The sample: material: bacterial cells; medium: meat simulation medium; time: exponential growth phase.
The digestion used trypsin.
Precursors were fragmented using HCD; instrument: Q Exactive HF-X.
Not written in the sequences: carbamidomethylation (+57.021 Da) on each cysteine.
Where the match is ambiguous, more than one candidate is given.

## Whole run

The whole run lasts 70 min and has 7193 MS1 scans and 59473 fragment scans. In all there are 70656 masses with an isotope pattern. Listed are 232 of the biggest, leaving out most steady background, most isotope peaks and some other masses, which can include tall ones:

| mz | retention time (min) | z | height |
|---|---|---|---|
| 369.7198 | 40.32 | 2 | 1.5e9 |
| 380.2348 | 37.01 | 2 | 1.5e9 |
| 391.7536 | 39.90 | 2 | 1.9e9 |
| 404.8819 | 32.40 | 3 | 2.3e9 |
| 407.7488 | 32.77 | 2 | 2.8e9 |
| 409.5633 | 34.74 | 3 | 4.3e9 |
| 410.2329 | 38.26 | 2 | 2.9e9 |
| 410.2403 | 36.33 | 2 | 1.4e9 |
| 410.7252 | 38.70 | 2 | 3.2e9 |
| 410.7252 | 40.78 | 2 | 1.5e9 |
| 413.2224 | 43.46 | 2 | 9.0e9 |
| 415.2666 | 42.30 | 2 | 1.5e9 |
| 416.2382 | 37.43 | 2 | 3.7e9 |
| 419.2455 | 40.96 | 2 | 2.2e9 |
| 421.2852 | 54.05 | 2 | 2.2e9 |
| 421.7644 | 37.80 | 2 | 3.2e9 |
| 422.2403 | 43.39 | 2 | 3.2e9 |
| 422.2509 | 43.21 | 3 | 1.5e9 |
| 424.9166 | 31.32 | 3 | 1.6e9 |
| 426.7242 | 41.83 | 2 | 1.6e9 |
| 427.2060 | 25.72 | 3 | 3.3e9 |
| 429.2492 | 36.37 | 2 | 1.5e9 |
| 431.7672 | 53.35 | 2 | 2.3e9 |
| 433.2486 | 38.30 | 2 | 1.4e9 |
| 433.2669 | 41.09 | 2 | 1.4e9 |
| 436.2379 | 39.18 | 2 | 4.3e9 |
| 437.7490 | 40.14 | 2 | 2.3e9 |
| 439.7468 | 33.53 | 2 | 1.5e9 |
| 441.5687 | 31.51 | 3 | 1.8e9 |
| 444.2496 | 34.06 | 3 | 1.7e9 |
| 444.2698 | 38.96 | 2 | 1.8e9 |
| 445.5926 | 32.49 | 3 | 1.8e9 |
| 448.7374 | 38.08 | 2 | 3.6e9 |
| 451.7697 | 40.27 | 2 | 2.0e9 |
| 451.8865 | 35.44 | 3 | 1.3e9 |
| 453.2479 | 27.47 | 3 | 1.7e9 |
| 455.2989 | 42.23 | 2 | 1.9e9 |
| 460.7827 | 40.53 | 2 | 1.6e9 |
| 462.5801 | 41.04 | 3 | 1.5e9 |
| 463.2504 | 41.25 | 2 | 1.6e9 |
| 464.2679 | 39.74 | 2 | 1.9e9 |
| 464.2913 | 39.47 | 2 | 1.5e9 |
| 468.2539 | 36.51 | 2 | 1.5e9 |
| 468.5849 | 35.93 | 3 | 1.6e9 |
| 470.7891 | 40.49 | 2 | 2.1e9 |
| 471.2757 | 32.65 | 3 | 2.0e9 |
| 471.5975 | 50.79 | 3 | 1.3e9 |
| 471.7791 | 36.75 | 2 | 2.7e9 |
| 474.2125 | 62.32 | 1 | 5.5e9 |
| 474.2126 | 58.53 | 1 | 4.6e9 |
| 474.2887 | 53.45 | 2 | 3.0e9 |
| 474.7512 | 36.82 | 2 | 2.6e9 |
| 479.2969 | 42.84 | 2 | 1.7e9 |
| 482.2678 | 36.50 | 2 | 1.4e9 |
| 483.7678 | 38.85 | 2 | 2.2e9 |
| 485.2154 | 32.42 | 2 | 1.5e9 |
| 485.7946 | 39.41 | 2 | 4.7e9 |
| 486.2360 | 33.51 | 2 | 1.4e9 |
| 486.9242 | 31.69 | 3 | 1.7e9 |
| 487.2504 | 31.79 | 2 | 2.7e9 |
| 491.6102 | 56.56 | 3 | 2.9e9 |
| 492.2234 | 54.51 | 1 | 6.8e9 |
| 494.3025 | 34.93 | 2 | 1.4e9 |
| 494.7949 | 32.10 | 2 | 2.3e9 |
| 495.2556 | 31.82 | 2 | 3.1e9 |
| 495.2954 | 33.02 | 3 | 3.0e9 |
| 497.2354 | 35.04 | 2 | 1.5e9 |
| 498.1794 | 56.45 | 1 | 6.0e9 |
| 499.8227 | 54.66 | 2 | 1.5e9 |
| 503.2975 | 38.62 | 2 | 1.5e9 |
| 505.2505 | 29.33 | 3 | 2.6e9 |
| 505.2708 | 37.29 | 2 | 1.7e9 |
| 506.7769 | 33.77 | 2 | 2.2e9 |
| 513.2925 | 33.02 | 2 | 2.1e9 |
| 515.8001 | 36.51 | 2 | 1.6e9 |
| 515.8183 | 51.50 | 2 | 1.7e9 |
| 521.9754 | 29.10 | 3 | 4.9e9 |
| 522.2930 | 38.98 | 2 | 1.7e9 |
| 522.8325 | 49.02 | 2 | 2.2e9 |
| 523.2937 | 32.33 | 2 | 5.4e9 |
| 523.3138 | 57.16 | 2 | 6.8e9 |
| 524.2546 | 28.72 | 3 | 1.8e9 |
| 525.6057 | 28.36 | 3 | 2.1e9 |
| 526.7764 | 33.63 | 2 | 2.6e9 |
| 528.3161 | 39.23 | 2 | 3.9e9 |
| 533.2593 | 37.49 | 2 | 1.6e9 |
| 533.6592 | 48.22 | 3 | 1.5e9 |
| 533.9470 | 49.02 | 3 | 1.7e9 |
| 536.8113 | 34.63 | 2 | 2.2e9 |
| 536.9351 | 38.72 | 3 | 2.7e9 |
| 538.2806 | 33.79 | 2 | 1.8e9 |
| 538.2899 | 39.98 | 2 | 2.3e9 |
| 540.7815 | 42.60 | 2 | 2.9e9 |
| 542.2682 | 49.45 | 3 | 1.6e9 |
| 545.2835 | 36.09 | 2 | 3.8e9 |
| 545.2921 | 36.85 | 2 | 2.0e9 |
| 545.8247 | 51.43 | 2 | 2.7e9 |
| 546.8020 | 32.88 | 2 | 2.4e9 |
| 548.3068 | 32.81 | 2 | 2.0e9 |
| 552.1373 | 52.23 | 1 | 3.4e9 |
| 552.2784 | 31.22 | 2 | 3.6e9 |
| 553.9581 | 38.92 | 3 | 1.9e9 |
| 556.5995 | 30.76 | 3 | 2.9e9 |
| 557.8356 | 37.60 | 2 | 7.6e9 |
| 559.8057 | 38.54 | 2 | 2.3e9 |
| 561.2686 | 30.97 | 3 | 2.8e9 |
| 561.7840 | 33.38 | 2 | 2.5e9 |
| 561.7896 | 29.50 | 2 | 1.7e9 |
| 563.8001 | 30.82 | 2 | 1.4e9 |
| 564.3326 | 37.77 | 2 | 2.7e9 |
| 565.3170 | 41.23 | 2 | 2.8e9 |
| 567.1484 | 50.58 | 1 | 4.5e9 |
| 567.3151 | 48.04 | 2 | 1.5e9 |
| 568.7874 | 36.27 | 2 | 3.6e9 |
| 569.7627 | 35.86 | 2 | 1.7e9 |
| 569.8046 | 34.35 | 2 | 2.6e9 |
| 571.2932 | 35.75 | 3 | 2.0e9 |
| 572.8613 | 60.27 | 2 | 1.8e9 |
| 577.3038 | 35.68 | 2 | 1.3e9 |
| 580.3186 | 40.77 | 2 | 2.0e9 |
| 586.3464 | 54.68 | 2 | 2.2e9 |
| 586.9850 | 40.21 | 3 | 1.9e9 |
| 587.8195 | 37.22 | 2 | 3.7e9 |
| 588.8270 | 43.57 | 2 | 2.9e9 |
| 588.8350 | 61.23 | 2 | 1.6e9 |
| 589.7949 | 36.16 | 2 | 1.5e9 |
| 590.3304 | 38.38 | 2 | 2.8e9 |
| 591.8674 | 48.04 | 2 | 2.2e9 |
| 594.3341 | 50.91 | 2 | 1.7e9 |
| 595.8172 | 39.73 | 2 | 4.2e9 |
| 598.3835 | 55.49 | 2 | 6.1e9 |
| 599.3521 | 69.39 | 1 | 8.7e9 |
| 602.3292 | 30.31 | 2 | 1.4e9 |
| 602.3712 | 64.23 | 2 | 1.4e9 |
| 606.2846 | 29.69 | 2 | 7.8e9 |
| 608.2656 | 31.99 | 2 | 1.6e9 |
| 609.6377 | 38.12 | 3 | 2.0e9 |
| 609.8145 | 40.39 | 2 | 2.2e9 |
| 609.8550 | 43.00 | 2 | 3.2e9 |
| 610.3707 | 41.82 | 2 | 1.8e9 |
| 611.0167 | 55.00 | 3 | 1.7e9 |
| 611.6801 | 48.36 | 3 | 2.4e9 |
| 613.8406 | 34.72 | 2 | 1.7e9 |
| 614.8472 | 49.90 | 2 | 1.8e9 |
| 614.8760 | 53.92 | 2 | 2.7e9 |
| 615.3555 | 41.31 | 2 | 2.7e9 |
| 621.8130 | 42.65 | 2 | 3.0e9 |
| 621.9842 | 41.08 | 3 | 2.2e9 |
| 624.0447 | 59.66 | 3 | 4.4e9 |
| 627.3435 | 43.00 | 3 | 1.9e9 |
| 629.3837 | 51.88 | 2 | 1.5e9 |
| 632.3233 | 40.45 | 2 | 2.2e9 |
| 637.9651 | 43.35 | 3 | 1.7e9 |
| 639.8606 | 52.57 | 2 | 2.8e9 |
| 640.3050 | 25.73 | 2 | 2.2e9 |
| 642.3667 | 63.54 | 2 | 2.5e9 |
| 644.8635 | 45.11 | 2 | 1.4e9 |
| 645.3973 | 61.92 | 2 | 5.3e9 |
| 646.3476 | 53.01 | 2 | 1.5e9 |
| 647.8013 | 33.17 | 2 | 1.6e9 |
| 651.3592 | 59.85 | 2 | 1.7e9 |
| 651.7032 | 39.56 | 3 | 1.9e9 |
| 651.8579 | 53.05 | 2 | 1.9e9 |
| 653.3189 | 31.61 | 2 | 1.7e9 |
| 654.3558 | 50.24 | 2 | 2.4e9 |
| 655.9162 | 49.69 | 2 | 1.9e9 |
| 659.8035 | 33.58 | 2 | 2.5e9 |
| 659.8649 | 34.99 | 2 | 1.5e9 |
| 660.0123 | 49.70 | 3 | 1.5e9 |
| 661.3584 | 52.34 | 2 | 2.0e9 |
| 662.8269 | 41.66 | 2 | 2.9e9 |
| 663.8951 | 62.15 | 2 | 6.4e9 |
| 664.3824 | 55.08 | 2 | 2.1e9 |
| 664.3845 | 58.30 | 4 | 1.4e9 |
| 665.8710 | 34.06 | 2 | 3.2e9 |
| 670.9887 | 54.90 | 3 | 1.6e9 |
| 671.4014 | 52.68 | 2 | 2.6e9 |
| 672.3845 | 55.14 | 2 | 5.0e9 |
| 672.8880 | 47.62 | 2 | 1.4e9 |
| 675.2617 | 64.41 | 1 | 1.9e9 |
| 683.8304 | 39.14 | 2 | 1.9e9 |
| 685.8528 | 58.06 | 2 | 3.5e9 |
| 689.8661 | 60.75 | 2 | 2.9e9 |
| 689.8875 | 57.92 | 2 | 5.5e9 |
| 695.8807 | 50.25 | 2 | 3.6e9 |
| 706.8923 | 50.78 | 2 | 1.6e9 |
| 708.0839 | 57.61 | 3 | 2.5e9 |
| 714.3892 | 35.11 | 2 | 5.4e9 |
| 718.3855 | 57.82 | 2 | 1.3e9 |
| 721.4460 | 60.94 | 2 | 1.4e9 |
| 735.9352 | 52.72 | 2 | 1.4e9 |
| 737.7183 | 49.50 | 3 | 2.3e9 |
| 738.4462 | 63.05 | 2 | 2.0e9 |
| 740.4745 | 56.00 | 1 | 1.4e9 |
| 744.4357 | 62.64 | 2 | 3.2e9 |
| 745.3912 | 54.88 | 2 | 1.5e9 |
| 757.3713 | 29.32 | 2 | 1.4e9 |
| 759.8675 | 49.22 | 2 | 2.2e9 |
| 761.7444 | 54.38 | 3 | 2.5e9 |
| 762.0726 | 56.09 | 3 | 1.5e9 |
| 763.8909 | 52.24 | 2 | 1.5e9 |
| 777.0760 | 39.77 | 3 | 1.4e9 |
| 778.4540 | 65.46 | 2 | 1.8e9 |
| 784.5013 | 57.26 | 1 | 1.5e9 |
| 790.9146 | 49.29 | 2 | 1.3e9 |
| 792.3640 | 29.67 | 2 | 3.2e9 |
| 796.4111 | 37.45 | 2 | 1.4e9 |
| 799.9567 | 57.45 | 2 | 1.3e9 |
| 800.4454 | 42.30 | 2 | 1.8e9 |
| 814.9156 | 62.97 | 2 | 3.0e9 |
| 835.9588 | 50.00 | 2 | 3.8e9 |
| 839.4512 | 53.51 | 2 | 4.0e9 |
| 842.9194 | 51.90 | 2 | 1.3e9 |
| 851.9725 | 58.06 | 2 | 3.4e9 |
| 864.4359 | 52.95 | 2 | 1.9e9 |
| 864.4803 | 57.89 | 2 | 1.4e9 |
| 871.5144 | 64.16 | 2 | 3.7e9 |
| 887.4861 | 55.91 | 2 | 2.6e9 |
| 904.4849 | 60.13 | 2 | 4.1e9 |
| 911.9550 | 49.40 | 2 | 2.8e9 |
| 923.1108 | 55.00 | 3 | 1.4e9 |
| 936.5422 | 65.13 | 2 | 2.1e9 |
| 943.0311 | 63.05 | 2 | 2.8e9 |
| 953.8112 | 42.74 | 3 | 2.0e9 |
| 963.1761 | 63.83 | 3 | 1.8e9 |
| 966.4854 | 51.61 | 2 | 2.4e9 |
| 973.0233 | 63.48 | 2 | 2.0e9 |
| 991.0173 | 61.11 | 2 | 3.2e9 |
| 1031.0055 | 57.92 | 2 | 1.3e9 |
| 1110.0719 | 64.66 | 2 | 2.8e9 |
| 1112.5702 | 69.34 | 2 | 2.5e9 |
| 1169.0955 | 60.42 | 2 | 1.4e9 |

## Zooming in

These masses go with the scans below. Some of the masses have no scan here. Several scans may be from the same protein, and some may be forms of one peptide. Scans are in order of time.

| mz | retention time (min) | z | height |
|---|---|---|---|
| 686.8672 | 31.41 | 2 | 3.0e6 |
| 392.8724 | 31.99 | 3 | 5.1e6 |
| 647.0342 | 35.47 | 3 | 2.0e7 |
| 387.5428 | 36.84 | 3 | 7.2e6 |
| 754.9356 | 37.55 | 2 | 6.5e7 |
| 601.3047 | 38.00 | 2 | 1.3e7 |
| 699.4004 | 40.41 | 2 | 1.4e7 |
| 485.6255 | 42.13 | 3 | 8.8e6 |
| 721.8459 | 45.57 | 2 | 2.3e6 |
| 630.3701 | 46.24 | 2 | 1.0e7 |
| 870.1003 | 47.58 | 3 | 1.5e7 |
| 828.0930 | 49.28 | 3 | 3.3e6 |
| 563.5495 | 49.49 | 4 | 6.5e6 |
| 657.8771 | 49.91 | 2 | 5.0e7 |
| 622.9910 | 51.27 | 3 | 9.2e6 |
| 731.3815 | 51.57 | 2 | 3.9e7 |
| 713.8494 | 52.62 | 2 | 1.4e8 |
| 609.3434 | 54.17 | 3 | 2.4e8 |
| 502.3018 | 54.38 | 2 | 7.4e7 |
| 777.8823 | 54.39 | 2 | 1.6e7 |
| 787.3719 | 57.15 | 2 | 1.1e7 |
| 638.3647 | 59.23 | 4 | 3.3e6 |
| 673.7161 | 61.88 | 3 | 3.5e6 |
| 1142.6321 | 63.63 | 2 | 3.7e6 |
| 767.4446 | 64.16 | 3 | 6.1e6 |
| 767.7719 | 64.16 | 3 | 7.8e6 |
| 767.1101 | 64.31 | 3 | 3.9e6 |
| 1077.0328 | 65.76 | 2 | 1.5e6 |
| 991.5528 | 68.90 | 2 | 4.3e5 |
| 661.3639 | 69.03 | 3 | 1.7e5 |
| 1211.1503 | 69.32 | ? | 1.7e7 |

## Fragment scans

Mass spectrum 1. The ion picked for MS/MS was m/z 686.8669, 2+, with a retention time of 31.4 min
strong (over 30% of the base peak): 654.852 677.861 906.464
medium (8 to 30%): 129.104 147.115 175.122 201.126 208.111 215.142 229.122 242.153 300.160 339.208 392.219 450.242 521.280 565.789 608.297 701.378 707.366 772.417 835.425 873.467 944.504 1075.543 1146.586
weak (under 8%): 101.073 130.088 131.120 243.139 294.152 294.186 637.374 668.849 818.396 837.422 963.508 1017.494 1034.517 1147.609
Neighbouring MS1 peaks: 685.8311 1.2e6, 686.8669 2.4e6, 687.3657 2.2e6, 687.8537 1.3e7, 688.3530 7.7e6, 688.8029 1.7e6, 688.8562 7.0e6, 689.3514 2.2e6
Top candidate: QPLQAQVTDSGTK
Estimated probability: 0.99
Source protein: Multidrug ABC transporter ATP-binding protein (CKN69_00135, A0A7Z8D0Y3)
Identified fragments:
- precursor-H2O++, 677.861
- y9+, 906.464
- y1-H2O+, 129.104
- y6+, 608.297
- y4+, 392.219
- y7+, 707.366
- y1+, 147.115
- b3+, 339.208
- y8+, 835.425
- internal-LQ, 242.153
- b5-NH3+, 521.280
- b4-NH3+, 450.242
- internal-VT, 201.126
- b2-H2O+, 208.111
- internal-PLQAQV, 637.374
- b9-H2O+, 963.508
- y10-NH3+, 1017.494
- y1-NH3+, 130.088
- a1+, 101.073
- y8-NH3+, 818.396
- y11+, 1147.609
- y10+, 1034.517
Another precursor seems to contribute: VEAMATANANQVR (2+), giving y1+ 175.122, b2+ 229.122, b3+ 300.160, y6+ 701.378, y7+ 772.417, y8+ 873.467, y9+ 944.504, y10+ 1075.543, y11+ 1146.586

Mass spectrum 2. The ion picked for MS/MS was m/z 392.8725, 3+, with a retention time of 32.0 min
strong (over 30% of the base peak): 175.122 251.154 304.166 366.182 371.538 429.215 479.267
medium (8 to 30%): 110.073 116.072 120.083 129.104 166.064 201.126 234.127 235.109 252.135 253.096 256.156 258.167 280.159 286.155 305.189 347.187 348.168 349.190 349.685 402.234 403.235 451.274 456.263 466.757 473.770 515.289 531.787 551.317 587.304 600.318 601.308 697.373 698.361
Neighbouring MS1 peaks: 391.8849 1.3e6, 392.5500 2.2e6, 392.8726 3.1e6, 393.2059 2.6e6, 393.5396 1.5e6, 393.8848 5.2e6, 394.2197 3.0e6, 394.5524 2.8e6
Top candidate: M(+15.99)PEVERPFR
Estimated probability: 0.90
Source protein: Amino acid permease (tyrP, A0A2R8A3L9)
Identified fragments:
- y1+, 175.122
- imm. F, 120.083
- y7++, 466.757
- y6++, 402.234

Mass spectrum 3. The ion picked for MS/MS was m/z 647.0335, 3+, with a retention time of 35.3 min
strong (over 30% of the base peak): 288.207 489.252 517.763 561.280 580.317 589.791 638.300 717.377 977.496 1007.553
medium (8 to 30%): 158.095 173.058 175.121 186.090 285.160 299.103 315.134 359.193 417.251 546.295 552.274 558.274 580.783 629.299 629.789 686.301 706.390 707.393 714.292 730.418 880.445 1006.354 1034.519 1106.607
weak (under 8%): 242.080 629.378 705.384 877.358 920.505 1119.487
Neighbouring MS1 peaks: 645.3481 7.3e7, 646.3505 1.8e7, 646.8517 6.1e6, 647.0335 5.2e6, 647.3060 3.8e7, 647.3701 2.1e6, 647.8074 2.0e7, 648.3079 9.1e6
Top candidate: TSNKVVPLNQQAIPSQSK
Estimated probability: 0.60
Other possibilities: none of these 0.40
Source protein: Cell division protein SepF (sepF, A0AAW8RAY9), if the peptide is right
Identified fragments:
- y5+, 546.295
- y7+, 730.418
- y13++, 705.384

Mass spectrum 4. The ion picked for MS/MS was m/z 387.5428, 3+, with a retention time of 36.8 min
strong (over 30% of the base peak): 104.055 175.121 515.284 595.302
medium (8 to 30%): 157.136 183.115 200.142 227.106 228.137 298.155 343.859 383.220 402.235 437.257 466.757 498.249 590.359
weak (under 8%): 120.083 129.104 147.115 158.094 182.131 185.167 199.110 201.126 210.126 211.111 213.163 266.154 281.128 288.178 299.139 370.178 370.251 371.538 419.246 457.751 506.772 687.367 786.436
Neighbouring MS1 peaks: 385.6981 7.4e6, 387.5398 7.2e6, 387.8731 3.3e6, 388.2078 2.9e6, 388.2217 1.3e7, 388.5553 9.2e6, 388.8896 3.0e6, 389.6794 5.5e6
Against scan 2, this peptide measures about 15.99 Da lighter. Recurring here: that scan's y1+, y6++ and y7++.
Top candidate: MPEVERPFR
Estimated probability: 0.90
Source protein: Amino acid permease (tyrP, A0A2R8A3L9)
Identified fragments:
- y8++, 515.284
- imm. M, 104.055
- y1+, 175.121
- y7++, 466.757
- y8+++, 343.859
- y6++, 402.235
- internal-PE, 227.106
- internal-PE-CO, 199.110
- y8-NH3++, 506.772
- y3+, 419.246
- imm. F, 120.083
- y4++, 288.178
- y3++, 210.126
- y1-NH3+, 158.094
- y6-NH3+, 786.436
- y7-H2O++, 457.751
- y5-NH3+, 687.367

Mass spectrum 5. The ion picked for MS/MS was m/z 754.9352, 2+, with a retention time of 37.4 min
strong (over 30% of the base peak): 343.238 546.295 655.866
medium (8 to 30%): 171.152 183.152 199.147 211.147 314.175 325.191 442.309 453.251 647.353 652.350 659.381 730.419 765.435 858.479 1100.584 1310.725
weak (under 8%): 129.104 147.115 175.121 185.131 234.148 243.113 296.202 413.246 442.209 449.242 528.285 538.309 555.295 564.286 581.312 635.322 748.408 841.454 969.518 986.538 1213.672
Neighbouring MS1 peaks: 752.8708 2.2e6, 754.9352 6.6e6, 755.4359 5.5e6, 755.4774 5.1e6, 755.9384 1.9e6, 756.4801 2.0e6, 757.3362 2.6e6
Top candidate: VVPLNQQAIPSQSK
Estimated probability: 0.99
Source protein: Cell division protein SepF (sepF, A0AAW8RAY9)
Identified fragments:
- y5+, 546.295
- y12++, 655.866
- a2+, 171.152
- internal-PL-CO, 183.152
- y10+, 1100.584
- y7+, 730.419
- y12+, 1310.725
- internal-PLNQQA, 652.350
- internal-PL, 211.147
- y12-NH3++, 647.353
- internal-PLN, 325.191
- y6+, 659.381
- b2+, 199.147
- y8+, 858.479
- internal-PLNQ, 453.251
- y2+, 234.148
- internal-PLNQQ, 581.312
- y9+, 986.538
- y1+, 147.115
- y5-H2O+, 528.285
- y4+, 449.242
- y8-NH3+, 841.454
- b3+, 296.202
- internal-NQ, 243.113
- y1-H2O+, 129.104
- y11+, 1213.672
- internal-AI, 185.131
- y9-NH3+, 969.518
- internal-NQQA, 442.209

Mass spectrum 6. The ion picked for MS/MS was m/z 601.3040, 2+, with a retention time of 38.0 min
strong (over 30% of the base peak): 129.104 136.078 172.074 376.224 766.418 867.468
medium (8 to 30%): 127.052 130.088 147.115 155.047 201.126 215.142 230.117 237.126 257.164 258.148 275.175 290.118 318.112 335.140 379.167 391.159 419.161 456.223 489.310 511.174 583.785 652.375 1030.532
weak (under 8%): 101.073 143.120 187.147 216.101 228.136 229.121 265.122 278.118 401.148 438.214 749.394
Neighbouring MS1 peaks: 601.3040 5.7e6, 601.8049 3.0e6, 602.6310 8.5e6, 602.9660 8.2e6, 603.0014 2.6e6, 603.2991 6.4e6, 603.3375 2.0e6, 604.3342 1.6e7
Top candidate: GNYTNYLTQK
Estimated probability: 0.99
Source protein: Multidrug ABC transporter ATP-binding protein (CKN69_00135, A0A7Z8D0Y3)
Identified fragments:
- imm. Y, 136.078
- y7+, 867.468
- b2+, 172.074
- y3+, 376.224
- y6+, 766.418
- y1-H2O+, 129.104
- y1+, 147.115
- y5+, 652.375
- y4+, 489.310
- y8+, 1030.532
- b2-NH3+, 155.047
- y2-NH3+, 258.148
- y2+, 275.175
- internal-YT-CO, 237.126
- y1-NH3+, 130.088
- internal-NYT, 379.167
- b3+, 335.140
- y2-H2O+, 257.164
- b4-NH3+, 419.161
- internal-LT, 215.142
- b3-NH3+, 318.112
- internal-TQ, 230.117
- internal-YT, 265.122
- y6-NH3+, 749.394
- internal-LT-CO, 187.147
- internal-NY, 278.118
- imm. Q, 101.073
- internal-TN, 216.101

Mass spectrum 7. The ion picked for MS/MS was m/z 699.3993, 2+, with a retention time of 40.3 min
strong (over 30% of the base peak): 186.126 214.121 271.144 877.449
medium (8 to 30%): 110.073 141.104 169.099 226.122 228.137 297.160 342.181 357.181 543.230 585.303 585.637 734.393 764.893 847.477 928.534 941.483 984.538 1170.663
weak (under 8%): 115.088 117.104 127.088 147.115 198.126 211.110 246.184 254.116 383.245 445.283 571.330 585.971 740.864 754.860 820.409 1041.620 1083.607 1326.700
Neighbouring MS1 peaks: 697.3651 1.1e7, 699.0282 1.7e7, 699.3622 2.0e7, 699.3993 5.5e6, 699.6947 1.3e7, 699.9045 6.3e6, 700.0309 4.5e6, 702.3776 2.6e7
Top candidate: VQEINQQLGQLK
Estimated probability: 0.90
Source protein: Multidrug ABC transporter ATP-binding protein (CKN69_00135, A0A7Z8D0Y3)
Identified fragments:
- b2+, 228.137
- y10+, 1170.663
- b3+, 357.181
- y8+, 928.534
- y4+, 445.283
- y1+, 147.115
- b2-NH3+, 211.110
- y9+, 1041.620

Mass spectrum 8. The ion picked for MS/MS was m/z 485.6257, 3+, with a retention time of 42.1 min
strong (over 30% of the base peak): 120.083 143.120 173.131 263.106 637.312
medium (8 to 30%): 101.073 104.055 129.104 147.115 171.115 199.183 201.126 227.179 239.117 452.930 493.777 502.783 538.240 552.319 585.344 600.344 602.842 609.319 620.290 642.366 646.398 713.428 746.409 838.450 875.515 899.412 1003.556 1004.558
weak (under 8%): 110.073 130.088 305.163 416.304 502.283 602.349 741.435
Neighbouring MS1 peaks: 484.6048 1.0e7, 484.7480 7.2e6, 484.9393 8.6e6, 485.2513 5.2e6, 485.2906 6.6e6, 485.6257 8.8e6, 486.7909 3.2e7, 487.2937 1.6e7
Top candidate: KTDAIALVGPNGIGK via the M+1 peak
Estimated probability: 0.90
Source protein: Multidrug ABC transporter ATP-binding protein (CKN69_00135, A0A7Z8D0Y3)
Identified fragments:
- y1-H2O+, 129.104
- y7+, 642.366
- b6+, 600.344
- b7+, 713.428
- y1+, 147.115
- y6+, 585.344
- y8+, 741.435
- y1-NH3+, 130.088

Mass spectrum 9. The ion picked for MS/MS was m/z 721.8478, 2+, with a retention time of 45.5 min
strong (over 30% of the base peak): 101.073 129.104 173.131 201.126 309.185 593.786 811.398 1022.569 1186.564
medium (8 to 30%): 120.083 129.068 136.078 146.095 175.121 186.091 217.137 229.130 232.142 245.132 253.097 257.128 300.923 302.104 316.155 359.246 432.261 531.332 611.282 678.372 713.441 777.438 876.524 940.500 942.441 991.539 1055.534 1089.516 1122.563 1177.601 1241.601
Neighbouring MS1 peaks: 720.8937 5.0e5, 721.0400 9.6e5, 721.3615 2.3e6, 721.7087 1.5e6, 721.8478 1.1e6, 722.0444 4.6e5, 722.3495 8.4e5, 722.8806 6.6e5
Top candidate: AGQPFMSLTDM(+15.99)TK
Estimated probability: 0.99
Source protein: Pyrrolidone-carboxylate peptidase (pcp, A0A7Z8G6B4)
Identified fragments:
- a2+, 101.073
- y10+, 1186.564
- y1-H2O+, 129.104
- y10++, 593.786
- y7+, 811.398
- y10-CH4SO+, 1122.563
- y8+, 942.441
- imm. F, 120.083
- b3+, 257.128
- b2+, 129.068
- y5+, 611.282
- a3+, 229.130
- y9+, 1089.516

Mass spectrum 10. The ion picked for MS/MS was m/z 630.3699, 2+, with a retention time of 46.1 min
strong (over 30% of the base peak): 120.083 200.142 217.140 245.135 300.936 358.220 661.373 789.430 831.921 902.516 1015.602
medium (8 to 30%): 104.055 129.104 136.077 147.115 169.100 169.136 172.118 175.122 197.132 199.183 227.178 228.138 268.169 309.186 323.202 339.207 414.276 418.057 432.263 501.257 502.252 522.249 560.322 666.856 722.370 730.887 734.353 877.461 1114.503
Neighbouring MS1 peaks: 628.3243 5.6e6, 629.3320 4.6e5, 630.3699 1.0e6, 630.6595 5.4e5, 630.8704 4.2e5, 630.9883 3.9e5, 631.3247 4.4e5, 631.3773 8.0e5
Top candidate: MILLQTQSVAR
Estimated probability: 0.99
Source protein: Multidrug ABC transporter ATP-binding protein (CKN69_00135, A0A7Z8D0Y3)
Identified fragments:
- a2+, 217.140
- b2+, 245.135
- y7+, 789.430
- y8+, 902.516
- y9+, 1015.602
- y6+, 661.373
- b3+, 358.220
- internal-IL-CO, 199.183
- internal-IL, 227.178
- y1+, 175.122
- y5+, 560.322
- y4+, 432.263
- imm. M, 104.055

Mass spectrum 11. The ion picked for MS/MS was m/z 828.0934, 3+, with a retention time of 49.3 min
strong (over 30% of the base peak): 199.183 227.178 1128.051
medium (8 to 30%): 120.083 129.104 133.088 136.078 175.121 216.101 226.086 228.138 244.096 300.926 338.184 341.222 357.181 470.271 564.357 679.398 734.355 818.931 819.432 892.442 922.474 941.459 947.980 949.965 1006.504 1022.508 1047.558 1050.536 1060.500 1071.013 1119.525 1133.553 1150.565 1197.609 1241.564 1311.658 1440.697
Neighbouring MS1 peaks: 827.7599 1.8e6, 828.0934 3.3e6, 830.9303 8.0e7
Top candidate: LINELDSQKENFQNEDLLYR via the M+1 peak
Estimated probability: 0.99
Source protein: DNA-binding response regulator (CKN69_04175, A0A7Z8D047)
Identified fragments:
- a2+, 199.183
- y18++, 1128.051
- b2+, 227.178
- internal-NE, 244.096
- y7+, 922.474
- y1+, 175.121
- imm. F, 120.083
- y4+, 564.357
- y15++, 949.965
- internal-INE, 357.181
- y16++, 1006.504
- y18-NH3++, 1119.525
- b4+, 470.271
- b3+, 341.222
- imm. Y, 136.078
- y14++, 892.442
- y8+, 1050.536
- internal-SQ, 216.101
- internal-NE-H2O, 226.086
- y11+, 1440.697
- y10+, 1311.658
- y2+, 338.184
- internal-IN, 228.138
- y9+, 1197.609

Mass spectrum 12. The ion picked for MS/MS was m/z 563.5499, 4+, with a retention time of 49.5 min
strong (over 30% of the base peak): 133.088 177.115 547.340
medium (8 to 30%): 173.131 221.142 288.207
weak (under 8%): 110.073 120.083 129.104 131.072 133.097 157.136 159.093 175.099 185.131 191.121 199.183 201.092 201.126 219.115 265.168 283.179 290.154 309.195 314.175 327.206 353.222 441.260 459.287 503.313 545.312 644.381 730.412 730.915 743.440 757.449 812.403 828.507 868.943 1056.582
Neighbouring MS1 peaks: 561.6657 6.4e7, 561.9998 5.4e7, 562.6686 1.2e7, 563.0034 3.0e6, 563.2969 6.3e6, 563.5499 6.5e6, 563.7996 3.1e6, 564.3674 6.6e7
Top candidate: TVLAELWDEHPTTPEKDIR via the M+1 peak
Estimated probability: 0.75
Other possibilities: none of these 0.25
Source protein: Multidrug ABC transporter ATP-binding protein (CKN69_00135, A0A7Z8D0Y3), if the peptide is right
Identified fragments:
- a2+, 173.131
- y2+, 288.207
- b2+, 201.126
- y9+, 1056.582
- y13++, 812.403
- imm. H, 110.073
- y14++, 868.943
- imm. W, 159.093

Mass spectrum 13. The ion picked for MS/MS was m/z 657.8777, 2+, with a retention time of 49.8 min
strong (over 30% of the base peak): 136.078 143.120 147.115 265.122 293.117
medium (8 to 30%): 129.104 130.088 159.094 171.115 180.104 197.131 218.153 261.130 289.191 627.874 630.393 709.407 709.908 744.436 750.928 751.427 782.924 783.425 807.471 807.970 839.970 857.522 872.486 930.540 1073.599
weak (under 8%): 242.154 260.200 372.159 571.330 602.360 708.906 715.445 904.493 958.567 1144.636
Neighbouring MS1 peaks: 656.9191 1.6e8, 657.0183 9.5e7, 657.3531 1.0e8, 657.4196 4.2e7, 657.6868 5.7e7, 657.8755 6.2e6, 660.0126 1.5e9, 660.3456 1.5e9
Top candidate: GLADTINGAEIIK
Estimated probability: 0.99
Source protein: Pyrrolidone-carboxylate peptidase (pcp, A0A7Z8G6B4)
Identified fragments:
- y1+, 147.115
- a2+, 143.120
- b2+, 171.115
- y1-H2O+, 129.104
- y1-NH3+, 130.088
- y7+, 744.436
- y8+, 857.522
- y10+, 1073.599
- y6+, 630.393
- y9+, 958.567
- b3+, 242.154
- y11+, 1144.636
- y2+, 260.200
- internal-NGAE, 372.159

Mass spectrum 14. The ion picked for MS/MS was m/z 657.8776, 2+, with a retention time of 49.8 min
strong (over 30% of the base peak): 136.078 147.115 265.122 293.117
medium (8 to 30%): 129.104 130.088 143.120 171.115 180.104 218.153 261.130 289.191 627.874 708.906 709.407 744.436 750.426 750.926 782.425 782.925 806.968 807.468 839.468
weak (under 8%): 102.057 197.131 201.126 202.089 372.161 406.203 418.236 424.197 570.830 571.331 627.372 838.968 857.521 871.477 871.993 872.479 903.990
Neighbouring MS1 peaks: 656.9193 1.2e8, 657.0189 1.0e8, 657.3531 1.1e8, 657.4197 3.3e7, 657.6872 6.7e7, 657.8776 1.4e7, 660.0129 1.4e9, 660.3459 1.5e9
Same precursor as scan 13 and at about the same time. Shared peaks include scan 13's b2+, y1+, y7+ and y8+.
Top candidate: GLADTINGAEIIK
Estimated probability: 0.90
Source protein: Pyrrolidone-carboxylate peptidase (pcp, A0A7Z8G6B4)
Identified fragments:
- y1+, 147.115
- y1-NH3+, 130.088
- a2+, 143.120
- b2+, 171.115
- y7+, 744.436
- y8+, 857.521

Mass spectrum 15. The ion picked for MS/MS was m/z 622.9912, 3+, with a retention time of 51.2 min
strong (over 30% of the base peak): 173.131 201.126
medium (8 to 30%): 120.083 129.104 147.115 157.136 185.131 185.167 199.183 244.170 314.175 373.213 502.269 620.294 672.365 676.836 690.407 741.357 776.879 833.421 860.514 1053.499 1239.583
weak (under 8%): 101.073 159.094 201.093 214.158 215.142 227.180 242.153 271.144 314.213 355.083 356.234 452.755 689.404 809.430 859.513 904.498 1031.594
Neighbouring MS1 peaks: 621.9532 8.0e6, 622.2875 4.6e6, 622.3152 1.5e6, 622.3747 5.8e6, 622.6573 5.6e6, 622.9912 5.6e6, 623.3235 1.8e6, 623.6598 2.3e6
Top candidate: TVLAELWDEHPTTPEK via the M+1 peak
Estimated probability: 0.99
Source protein: Multidrug ABC transporter ATP-binding protein (CKN69_00135, A0A7Z8D0Y3)
Identified fragments:
- a2+, 173.131
- b2+, 201.126
- y6+, 672.365
- internal-LAE, 314.175
- y3+, 373.213
- y1-H2O+, 129.104
- internal-LA, 185.131
- y1+, 147.115
- y14++, 833.421
- y9+, 1053.499
- y10+, 1239.583
- y13++, 776.879
- internal-LA-CO, 157.136
- y12++, 741.357
- y10++, 620.294
- y11++, 676.836
- b3+, 314.213
- imm. W, 159.094
- y7+, 809.430

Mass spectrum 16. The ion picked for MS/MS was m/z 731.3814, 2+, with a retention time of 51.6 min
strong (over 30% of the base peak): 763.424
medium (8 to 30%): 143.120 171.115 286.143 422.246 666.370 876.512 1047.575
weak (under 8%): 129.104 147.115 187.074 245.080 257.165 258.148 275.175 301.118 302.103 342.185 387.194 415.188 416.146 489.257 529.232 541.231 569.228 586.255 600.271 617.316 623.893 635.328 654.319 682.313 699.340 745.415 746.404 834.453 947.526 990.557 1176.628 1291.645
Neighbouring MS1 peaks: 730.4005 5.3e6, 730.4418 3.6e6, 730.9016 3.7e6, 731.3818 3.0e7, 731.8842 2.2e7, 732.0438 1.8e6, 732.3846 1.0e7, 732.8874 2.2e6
Top candidate: VADEGNLPPFFQK
Estimated probability: 0.99
Source protein: Amino acid permease (tyrP, A0A2R8A3L9)
Identified fragments:
- y6+, 763.424
- b3+, 286.143
- b2+, 171.115
- y5+, 666.370
- a2+, 143.120
- y9+, 1047.575
- y7+, 876.512
- y3+, 422.246
- internal-DE, 245.080
- b7+, 699.340
- y1+, 147.115
- y11+, 1291.645
- internal-PPFFQ, 617.316
- y8+, 990.557
- b6-NH3+, 569.228
- internal-PPFF, 489.257
- internal-AD, 187.074
- a3+, 258.148
- internal-DEGN, 416.146
- b6+, 586.255
- y2+, 275.175
- internal-EGN, 301.118
- y6-NH3+, 746.404
- b7-NH3+, 682.313
- internal-DEG, 302.103
- y10+, 1176.628
- internal-PPF, 342.185
- a4+, 387.194
- y2-H2O+, 257.165
- y1-H2O+, 129.104
- b4+, 415.188

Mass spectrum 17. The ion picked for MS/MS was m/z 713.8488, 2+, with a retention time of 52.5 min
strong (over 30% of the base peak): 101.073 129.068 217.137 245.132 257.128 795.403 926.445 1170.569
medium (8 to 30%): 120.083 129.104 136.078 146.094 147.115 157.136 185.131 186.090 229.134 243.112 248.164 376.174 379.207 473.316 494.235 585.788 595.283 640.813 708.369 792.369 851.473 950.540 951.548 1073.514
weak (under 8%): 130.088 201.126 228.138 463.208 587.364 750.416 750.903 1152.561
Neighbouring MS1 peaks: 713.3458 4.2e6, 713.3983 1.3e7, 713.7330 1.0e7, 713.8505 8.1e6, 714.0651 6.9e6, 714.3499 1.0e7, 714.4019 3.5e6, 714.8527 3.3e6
Against scan 9, this peptide measures about 16.00 Da lighter. Shared peaks include that scan's b2+ and b3+. Moved by the same mass: that scan's y5+ to 595.283, y7+ to 795.403, y8+ to 926.445, y9+ to 1073.514, y10+ to 1170.569.
Top candidate: AGQPFMSLTDMTK
Estimated probability: 0.99
Source protein: Pyrrolidone-carboxylate peptidase (pcp, A0A7Z8G6B4)
Identified fragments:
- a2+, 101.073
- y10+, 1170.569
- b2+, 129.068
- y8+, 926.445
- y7+, 795.403
- internal-PF-CO, 217.137
- internal-PF, 245.132
- b3+, 257.128
- y10++, 585.788
- y9+, 1073.514
- internal-GQ, 186.090
- y5+, 595.283
- imm. F, 120.083
- a3+, 229.134
- y1+, 147.115
- y6+, 708.369
- y1-H2O+, 129.104
- y3+, 379.207
- y4+, 494.235
- y2+, 248.164
- y11-H2O++, 640.813
- internal-PFM, 376.174
- internal-SL, 201.126
- y1-NH3+, 130.088
- internal-PFMS, 463.208
- y10-H2O+, 1152.561

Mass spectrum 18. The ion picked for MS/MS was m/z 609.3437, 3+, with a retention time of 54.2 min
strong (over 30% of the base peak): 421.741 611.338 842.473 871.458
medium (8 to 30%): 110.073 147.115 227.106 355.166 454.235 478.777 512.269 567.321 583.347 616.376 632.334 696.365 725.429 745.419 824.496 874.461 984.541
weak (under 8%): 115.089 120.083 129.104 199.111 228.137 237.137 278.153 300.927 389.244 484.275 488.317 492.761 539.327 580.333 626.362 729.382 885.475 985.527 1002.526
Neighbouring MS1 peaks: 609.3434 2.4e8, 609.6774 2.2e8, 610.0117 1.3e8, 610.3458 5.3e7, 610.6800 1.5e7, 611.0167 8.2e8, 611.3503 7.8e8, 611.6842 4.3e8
Top candidate: GGFIHVPYIPEQVIEK
Estimated probability: 0.99
Source protein: Pyrrolidone-carboxylate peptidase (pcp, A0A7Z8G6B4)
Identified fragments:
- y7+, 842.473
- y7++, 421.741
- b6+, 611.338
- b8+, 871.458
- internal-PEQV, 454.235
- internal-PEQ, 355.166
- y6+, 745.419
- b5+, 512.269
- a6+, 583.347
- y5+, 616.376
- b9+, 984.541
- y1+, 147.115
- internal-PEQVI, 567.321
- imm. H, 110.073
- internal-PE, 227.106
- internal-PEQVIE, 696.365
- y3+, 389.244
- internal-PE-CO, 199.111
- y1-H2O+, 129.104
- a5+, 484.275
- y4+, 488.317
- internal-QV, 228.137
- internal-HV, 237.137
- imm. F, 120.083

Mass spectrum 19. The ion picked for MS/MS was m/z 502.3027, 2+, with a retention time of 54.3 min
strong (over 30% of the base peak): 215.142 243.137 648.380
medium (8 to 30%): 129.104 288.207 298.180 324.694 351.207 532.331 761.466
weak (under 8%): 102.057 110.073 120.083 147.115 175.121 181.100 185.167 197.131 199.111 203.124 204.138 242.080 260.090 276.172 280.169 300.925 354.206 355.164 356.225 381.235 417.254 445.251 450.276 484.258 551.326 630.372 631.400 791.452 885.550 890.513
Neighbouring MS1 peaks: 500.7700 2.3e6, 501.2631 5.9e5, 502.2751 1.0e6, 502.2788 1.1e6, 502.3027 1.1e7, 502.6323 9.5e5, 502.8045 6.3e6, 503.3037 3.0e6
Top candidate: LEIPTVFGK
Estimated probability: 0.99
Source protein: Pyrrolidone-carboxylate peptidase (pcp, A0A7Z8G6B4)
Identified fragments:
- b2+, 243.137
- y6+, 648.380
- a2+, 215.142
- y7+, 761.466
- y3+, 351.207
- y6++, 324.694
- y1-H2O+, 129.104
- internal-PTV, 298.180
- y4+, 450.276
- imm. F, 120.083
- y5+, 551.326
- internal-PTV-H2O, 280.169
- internal-PTVF, 445.251
- y2+, 204.138
- y8+, 890.513
- y1+, 147.115
- y6-H2O+, 630.372
- internal-PT-H2O, 181.100
- imm. E, 102.057
- internal-PT, 199.111
- y7++, 381.235
- b3+, 356.225

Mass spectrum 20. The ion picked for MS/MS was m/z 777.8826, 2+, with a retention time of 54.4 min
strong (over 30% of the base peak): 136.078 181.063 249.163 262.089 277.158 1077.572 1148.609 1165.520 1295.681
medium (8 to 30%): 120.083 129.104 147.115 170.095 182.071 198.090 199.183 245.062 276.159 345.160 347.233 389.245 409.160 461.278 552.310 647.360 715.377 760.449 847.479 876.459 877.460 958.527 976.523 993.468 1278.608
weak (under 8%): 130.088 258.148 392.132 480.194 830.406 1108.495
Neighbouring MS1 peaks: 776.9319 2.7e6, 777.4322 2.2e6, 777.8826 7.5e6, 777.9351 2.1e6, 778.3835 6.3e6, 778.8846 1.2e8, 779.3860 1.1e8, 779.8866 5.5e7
Top candidate: LYLGDYDYYLEK
Estimated probability: 0.99
Source protein: Multidrug ABC transporter ATP-binding protein (CKN69_00135, A0A7Z8D0Y3)
Identified fragments:
- a2+, 249.163
- imm. Y, 136.078
- b2+, 277.158
- y9+, 1165.520
- y10+, 1278.608
- y1+, 147.115
- y3+, 389.245
- y4+, 552.310
- y5+, 715.377
- y2+, 276.159
- y7+, 993.468
- y1-H2O+, 129.104
- y1-NH3+, 130.088
- y6+, 830.406
- y2-H2O+, 258.148
- y8+, 1108.495

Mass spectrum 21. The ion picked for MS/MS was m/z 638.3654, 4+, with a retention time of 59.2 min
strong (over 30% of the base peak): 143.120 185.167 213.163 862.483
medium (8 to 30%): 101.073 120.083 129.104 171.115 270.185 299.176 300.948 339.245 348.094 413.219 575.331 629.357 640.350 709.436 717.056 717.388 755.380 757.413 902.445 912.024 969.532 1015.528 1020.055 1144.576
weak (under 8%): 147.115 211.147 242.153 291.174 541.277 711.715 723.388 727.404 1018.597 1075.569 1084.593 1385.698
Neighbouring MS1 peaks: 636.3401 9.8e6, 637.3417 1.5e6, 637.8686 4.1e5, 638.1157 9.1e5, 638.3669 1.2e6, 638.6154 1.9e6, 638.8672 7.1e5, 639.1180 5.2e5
Top candidate: unknown

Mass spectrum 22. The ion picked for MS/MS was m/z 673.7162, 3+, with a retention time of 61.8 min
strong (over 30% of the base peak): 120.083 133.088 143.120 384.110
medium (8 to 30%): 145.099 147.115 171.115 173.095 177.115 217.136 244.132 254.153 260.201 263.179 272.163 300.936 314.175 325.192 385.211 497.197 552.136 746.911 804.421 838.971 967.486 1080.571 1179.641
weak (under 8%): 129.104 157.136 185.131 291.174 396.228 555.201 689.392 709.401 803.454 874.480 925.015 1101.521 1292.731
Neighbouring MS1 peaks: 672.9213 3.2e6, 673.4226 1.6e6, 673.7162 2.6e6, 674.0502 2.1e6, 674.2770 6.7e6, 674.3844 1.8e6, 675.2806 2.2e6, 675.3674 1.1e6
Top candidate: GLTAAIEAIVLYDGKEDLK
Estimated probability: 0.99
Source protein: Pyrrolidone-carboxylate peptidase (pcp, A0A7Z8G6B4)
Identified fragments:
- a2+, 143.120
- y9+, 1080.571
- y8+, 967.486
- b2+, 171.115
- y10+, 1179.641
- y2+, 260.201
- b3-H2O+, 254.153
- internal-TAA, 244.132
- internal-AIE, 314.175
- y15++, 838.971
- y1+, 147.115
- b3+, 272.163
- y13++, 746.911
- y7+, 804.421
- b4-H2O+, 325.192
- internal-AAIE, 385.211
- y14++, 803.454
- y6+, 689.392
- y1-H2O+, 129.104
- y11+, 1292.731
- b8-H2O+, 709.401
- b5-H2O+, 396.228
- y17++, 925.015

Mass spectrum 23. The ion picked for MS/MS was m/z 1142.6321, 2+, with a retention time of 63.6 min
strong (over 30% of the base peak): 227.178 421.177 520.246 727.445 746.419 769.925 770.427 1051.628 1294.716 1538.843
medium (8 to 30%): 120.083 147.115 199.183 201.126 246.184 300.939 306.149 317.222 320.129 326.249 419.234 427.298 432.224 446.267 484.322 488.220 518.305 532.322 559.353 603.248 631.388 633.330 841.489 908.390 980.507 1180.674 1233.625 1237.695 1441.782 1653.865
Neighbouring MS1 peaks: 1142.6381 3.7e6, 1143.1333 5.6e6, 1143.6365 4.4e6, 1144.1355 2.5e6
Top candidate: ILVTGFDPFGGEPINPALEAVK
Estimated probability: 0.99
Source protein: Pyrrolidone-carboxylate peptidase (pcp, A0A7Z8G6B4)
Identified fragments:
- y10+, 1051.628
- y15+, 1538.843
- b2+, 227.178
- internal-TGFD, 421.177
- y7+, 727.445
- y13+, 1294.716
- y15++ M+1, 770.427
- y15++, 769.925
- b7+, 746.419
- y8+, 841.489
- a2+, 199.183
- b3+, 326.249
- y4+, 446.267
- y12+, 1237.695
- internal-PFGGE, 488.220
- internal-VT, 201.126
- y3+, 317.222
- y16+, 1653.865
- b4+, 427.298
- b6+, 631.388
- b12+, 1233.625
- y1+, 147.115
- b5+, 484.322
- imm. F, 120.083
- y2+, 246.184
- y14+, 1441.782
- y11+, 1180.674
- y5+, 559.353
- internal-TGF, 306.149
- internal-GFD, 320.129

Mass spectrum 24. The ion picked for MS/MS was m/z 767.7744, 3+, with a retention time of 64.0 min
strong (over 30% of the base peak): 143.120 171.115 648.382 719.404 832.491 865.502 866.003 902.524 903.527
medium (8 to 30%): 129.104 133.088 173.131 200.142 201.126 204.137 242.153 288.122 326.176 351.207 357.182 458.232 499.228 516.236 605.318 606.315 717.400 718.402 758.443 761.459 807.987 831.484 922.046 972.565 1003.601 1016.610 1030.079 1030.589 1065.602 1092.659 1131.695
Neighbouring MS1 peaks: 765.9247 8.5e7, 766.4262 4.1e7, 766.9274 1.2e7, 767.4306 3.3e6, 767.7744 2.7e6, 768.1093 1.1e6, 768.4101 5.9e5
Top candidate: GLADTIN(+0.98)GAEIIKLEIPTVFGK via the M+1 peak
Estimated probability: 0.90
Source protein: Pyrrolidone-carboxylate peptidase (pcp, A0A7Z8G6B4)
Identified fragments:
- a2+, 143.120
- y16++ M+1, 866.003
- b2+, 171.115
- y16++, 865.502
- y6+, 648.382
- y3+, 351.207
- internal-TV-CO, 173.131
- y17++, 922.046
- internal-TV, 201.126
- y19++ M+1, 1030.589
- b3+, 242.153
- b5+, 458.232
- y15++, 807.987
- y2+, 204.137
- y20++, 1065.602
- internal-ADT, 288.122
- y18++, 972.565
- y19++, 1030.079
- y9+, 1003.601
- y1-H2O+, 129.104
- y10+, 1131.695
- y7+, 761.459
- b4+, 357.182

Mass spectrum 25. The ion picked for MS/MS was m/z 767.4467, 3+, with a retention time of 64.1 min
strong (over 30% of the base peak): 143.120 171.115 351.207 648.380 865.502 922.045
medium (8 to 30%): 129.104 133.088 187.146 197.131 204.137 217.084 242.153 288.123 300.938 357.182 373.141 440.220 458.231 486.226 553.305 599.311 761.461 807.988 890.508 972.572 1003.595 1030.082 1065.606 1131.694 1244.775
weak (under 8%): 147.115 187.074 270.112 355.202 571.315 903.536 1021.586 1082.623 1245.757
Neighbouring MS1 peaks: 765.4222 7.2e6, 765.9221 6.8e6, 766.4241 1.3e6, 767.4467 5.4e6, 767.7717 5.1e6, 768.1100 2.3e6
Against scan 13, the neutral mass is about 985.58 Da heavier. The peaks in common include that scan's b2+, b3+ and y1+.
Top candidate: GLADTIN(+0.98)GAEIIKLEIPTVFGK
Estimated probability: 0.90
Source protein: Pyrrolidone-carboxylate peptidase (pcp, A0A7Z8G6B4)
Identified fragments:
- a2+, 143.120
- y16++, 865.502
- b2+, 171.115
- y6+, 648.380
- y17++, 922.045
- y3+, 351.207
- y18++, 972.572
- b3+, 242.153
- y19++, 1030.082
- y20++, 1065.606
- b5+, 458.231
- y2+, 204.137
- y9+, 1003.595
- y15++, 807.988
- internal-ADT, 288.123
- y10+, 1131.694
- b4+, 357.182
- y1-H2O+, 129.104
- y7+, 761.461
- y11+, 1244.775
- b5-H2O+, 440.220
- y8+, 890.508
- internal-N(+0.98)GAE, 373.141
- internal-DT, 217.084
- b6-H2O+, 553.305
- internal-ADT-H2O, 270.112
- y1+, 147.115
- b6+, 571.315
- internal-AD, 187.074

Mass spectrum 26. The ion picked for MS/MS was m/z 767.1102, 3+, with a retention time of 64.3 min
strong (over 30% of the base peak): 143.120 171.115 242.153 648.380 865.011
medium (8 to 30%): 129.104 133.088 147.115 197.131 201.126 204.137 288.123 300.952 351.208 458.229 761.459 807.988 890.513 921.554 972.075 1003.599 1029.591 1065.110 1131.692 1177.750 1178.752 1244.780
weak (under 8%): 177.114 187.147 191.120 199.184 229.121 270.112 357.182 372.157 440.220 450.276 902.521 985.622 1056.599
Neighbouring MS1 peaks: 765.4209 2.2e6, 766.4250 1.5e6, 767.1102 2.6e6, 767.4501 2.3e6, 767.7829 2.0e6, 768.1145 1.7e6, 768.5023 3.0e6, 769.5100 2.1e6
Against scan 25, the neutral mass is about 1.01 Da lighter. The peaks in common include scan 25's y3+, y6+, y7+, y8+, y9+, y10+, y11+ and y15++. Moved by the same mass, divided by the ion's charge: scan 25's y16++ to 865.011, y17++ to 921.554, y18++ to 972.075, y19++ to 1029.591, y20++ to 1065.110.
Top candidate: GLADTINGAEIIKLEIPTVFGK
Estimated probability: 0.99
Source protein: Pyrrolidone-carboxylate peptidase (pcp, A0A7Z8G6B4)
Identified fragments:
- a2+, 143.120
- b2+, 171.115
- y16++, 865.011
- y6+, 648.380
- b3+, 242.153
- y20++, 1065.110
- y3+, 351.208
- y19++, 1029.591
- y17++, 921.554
- y1-H2O+, 129.104
- y9+, 1003.599
- y18++, 972.075
- y10+, 1131.692
- y15++, 807.988
- y2+, 204.137
- y7+, 761.459
- internal-ADT, 288.123
- y8+, 890.513
- b5+, 458.229
- internal-TV, 201.126
- y11+, 1244.780
- y1+, 147.115
- b4+, 357.182
- b5-H2O+, 440.220
- y20-NH3++, 1056.599
- internal-ADT-H2O, 270.112
- internal-NGAE, 372.157
- y4+, 450.276

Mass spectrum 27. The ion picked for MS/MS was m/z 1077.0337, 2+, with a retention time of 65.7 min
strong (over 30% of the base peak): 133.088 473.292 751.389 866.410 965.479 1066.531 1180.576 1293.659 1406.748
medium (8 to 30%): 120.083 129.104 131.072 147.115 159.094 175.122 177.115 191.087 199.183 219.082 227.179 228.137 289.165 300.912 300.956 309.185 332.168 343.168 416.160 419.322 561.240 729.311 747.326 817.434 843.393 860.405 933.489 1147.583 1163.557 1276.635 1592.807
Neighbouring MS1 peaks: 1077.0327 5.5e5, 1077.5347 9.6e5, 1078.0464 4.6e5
Top candidate: SMLNDWLLNTVDYDALNR
Estimated probability: 0.99
Source protein: DNA-binding response regulator (CKN69_04175, A0A7Z8D047)
Identified fragments:
- y11+, 1293.659
- y10+, 1180.576
- y12+, 1406.748
- y9+, 1066.531
- y6+, 751.389
- y7+, 866.410
- y4+, 473.292
- y8+, 965.479
- b5+, 561.240
- b2+, 219.082
- internal-LND, 343.168
- y10-NH3+, 1163.557
- b6+, 747.326
- y13+, 1592.807
- y11-NH3+, 1276.635
- internal-NDW, 416.160
- imm. W, 159.094
- y2+, 289.165
- internal-LN, 228.137
- b6-H2O+, 729.311
- y1+, 175.122
- internal-LL, 227.179
- b7+, 860.405
- b3+, 332.168
- internal-LL-CO, 199.183
- a2+, 191.087

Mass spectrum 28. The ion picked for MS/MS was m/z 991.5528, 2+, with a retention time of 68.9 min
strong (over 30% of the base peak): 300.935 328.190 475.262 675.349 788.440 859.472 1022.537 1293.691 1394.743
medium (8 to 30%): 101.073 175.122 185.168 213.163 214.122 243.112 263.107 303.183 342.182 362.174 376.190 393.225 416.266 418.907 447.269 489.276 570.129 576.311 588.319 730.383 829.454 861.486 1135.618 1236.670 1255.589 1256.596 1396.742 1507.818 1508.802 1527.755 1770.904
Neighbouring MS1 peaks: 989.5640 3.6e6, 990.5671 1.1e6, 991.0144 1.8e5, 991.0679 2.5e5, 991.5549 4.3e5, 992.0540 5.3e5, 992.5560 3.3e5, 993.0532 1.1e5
Top candidate: IVDFLTGTIYAISGDIQR
Estimated probability: 0.90
Source protein: Cell division protein SepF (sepF, A0AAW8RAY9)
Identified fragments:
- y9+, 1022.537
- b13+, 1394.743
- y12+, 1293.691
- b3+, 328.190
- y6+, 675.349
- y7+, 788.440
- b4+, 475.262
- y8+, 859.472
- y5+, 588.319
- a2+, 185.168
- b2+, 213.163
- y10+, 1135.618
- y11+, 1236.670
- internal-DFL, 376.190
- y3+, 416.266
- b8-H2O+, 829.454
- y14+, 1507.818
- y1+, 175.122
- internal-VDF, 362.174
- internal-DF, 263.107
- imm. Q, 101.073
- y2+, 303.183

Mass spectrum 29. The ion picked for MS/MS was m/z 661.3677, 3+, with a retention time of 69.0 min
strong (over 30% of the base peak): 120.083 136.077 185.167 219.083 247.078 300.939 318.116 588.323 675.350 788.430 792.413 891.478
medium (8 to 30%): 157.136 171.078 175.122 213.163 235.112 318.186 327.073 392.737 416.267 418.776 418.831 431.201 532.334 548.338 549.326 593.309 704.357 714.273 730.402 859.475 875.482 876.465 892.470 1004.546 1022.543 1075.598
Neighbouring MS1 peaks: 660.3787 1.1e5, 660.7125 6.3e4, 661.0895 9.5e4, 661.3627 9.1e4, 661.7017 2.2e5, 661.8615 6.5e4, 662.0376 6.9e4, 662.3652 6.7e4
The same neutral mass as scan 28, in a different charge state and at about the same time. The peaks in common include that scan's b2+, y1+, y3+, y5+, y6+, y7+, y8+ and y9+.
Top candidate: IVDFLTGTIYAISGDIQR
Estimated probability: 0.90
Source protein: Cell division protein SepF (sepF, A0AAW8RAY9)
Identified fragments:
- y6+, 675.350
- imm. Y, 136.077
- y5+, 588.323
- y7+, 788.430
- imm. F, 120.083
- a2+, 185.167
- y8+, 859.475
- b2+, 213.163
- y9+, 1022.543
- y1+, 175.122
- y16-H2O++, 876.465
- y3+, 416.267

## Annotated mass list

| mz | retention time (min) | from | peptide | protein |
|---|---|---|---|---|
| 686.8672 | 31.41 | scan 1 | QPLQAQVTDSGTK | Multidrug ABC transporter ATP-binding protein (A0A7Z8D0Y3) |
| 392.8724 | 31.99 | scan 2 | M(+15.99)PEVERPFR | tyrP |
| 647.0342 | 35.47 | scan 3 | TSNKVVPLNQQAIPSQSK (uncertain) | sepF, if the peptide is right |
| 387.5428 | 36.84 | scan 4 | MPEVERPFR | tyrP |
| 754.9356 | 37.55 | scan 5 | VVPLNQQAIPSQSK | sepF |
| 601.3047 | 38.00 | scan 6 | GNYTNYLTQK | Multidrug ABC transporter ATP-binding protein (A0A7Z8D0Y3) |
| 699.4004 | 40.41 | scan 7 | VQEINQQLGQLK | Multidrug ABC transporter ATP-binding protein (A0A7Z8D0Y3) |
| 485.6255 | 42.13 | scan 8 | KTDAIALVGPNGIGK via the M+1 peak | Multidrug ABC transporter ATP-binding protein (A0A7Z8D0Y3) |
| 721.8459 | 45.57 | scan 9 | AGQPFMSLTDM(+15.99)TK | pcp |
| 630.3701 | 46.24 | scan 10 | MILLQTQSVAR | Multidrug ABC transporter ATP-binding protein (A0A7Z8D0Y3) |
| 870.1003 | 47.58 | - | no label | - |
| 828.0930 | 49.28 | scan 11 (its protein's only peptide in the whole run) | LINELDSQKENFQNEDLLYR via the M+1 peak | DNA-binding response regulator (A0A7Z8D047) (rests on one peptide) |
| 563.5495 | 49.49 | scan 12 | TVLAELWDEHPTTPEKDIR via the M+1 peak (uncertain) | Multidrug ABC transporter ATP-binding protein (A0A7Z8D0Y3), if the peptide is right |
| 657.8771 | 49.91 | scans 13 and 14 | GLADTINGAEIIK | pcp |
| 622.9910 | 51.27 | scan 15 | TVLAELWDEHPTTPEK via the M+1 peak | Multidrug ABC transporter ATP-binding protein (A0A7Z8D0Y3) |
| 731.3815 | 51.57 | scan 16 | VADEGNLPPFFQK | tyrP |
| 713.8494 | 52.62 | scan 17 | AGQPFMSLTDMTK | pcp |
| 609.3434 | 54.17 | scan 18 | GGFIHVPYIPEQVIEK | pcp |
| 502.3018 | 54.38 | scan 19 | LEIPTVFGK | pcp |
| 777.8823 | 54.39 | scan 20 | LYLGDYDYYLEK | Multidrug ABC transporter ATP-binding protein (A0A7Z8D0Y3) |
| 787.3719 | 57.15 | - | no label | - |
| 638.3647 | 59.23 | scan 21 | no label | - |
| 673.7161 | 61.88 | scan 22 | GLTAAIEAIVLYDGKEDLK | pcp |
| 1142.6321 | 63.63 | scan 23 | ILVTGFDPFGGEPINPALEAVK | pcp |
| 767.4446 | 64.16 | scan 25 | GLADTIN(+0.98)GAEIIKLEIPTVFGK | pcp |
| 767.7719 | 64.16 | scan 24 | GLADTIN(+0.98)GAEIIKLEIPTVFGK via the M+1 peak | pcp |
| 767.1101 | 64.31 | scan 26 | GLADTINGAEIIKLEIPTVFGK | pcp |
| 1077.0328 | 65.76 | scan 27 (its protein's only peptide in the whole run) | SMLNDWLLNTVDYDALNR | DNA-binding response regulator (A0A7Z8D047) (rests on one peptide) |
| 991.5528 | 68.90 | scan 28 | IVDFLTGTIYAISGDIQR | sepF |
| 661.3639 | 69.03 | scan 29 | IVDFLTGTIYAISGDIQR | sepF |
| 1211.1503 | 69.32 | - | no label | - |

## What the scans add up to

- Scans 1, 6, 7, 8, 10, 15 and 20: 7 peptides of Multidrug ABC transporter ATP-binding protein (CKN69_00135, A0A7Z8D0Y3). These scans cover residues 1-11, 246-255, 355-369, 410-425, 524-535, 554-566 and 619-630 of its 652 residues. Scan 12 may belong here too.
- Scans 2, 4 and 16: 2 peptides of Amino acid permease (tyrP, A0A2R8A3L9). These scans cover residues 313-325 and 389-397 of its 469 residues.
- Scans 5, 28 and 29: 2 peptides of Cell division protein SepF (sepF, A0AAW8RAY9). These scans cover residues 66-79 and 119-136 of its 165 residues. Scan 3 may belong here too.
- Scans 9, 13, 14, 17, 18, 19, 22, 23, 24, 25 and 26: 7 peptides of Pyrrolidone-carboxylate peptidase (pcp, A0A7Z8G6B4). These scans cover residues 3-46 and 161-208 of its 215 residues.
- Scans 11 and 27: 2 peptides of DNA-binding response regulator (CKN69_04175, A0A7Z8D047). These scans cover residues 119-156 of its 483 residues.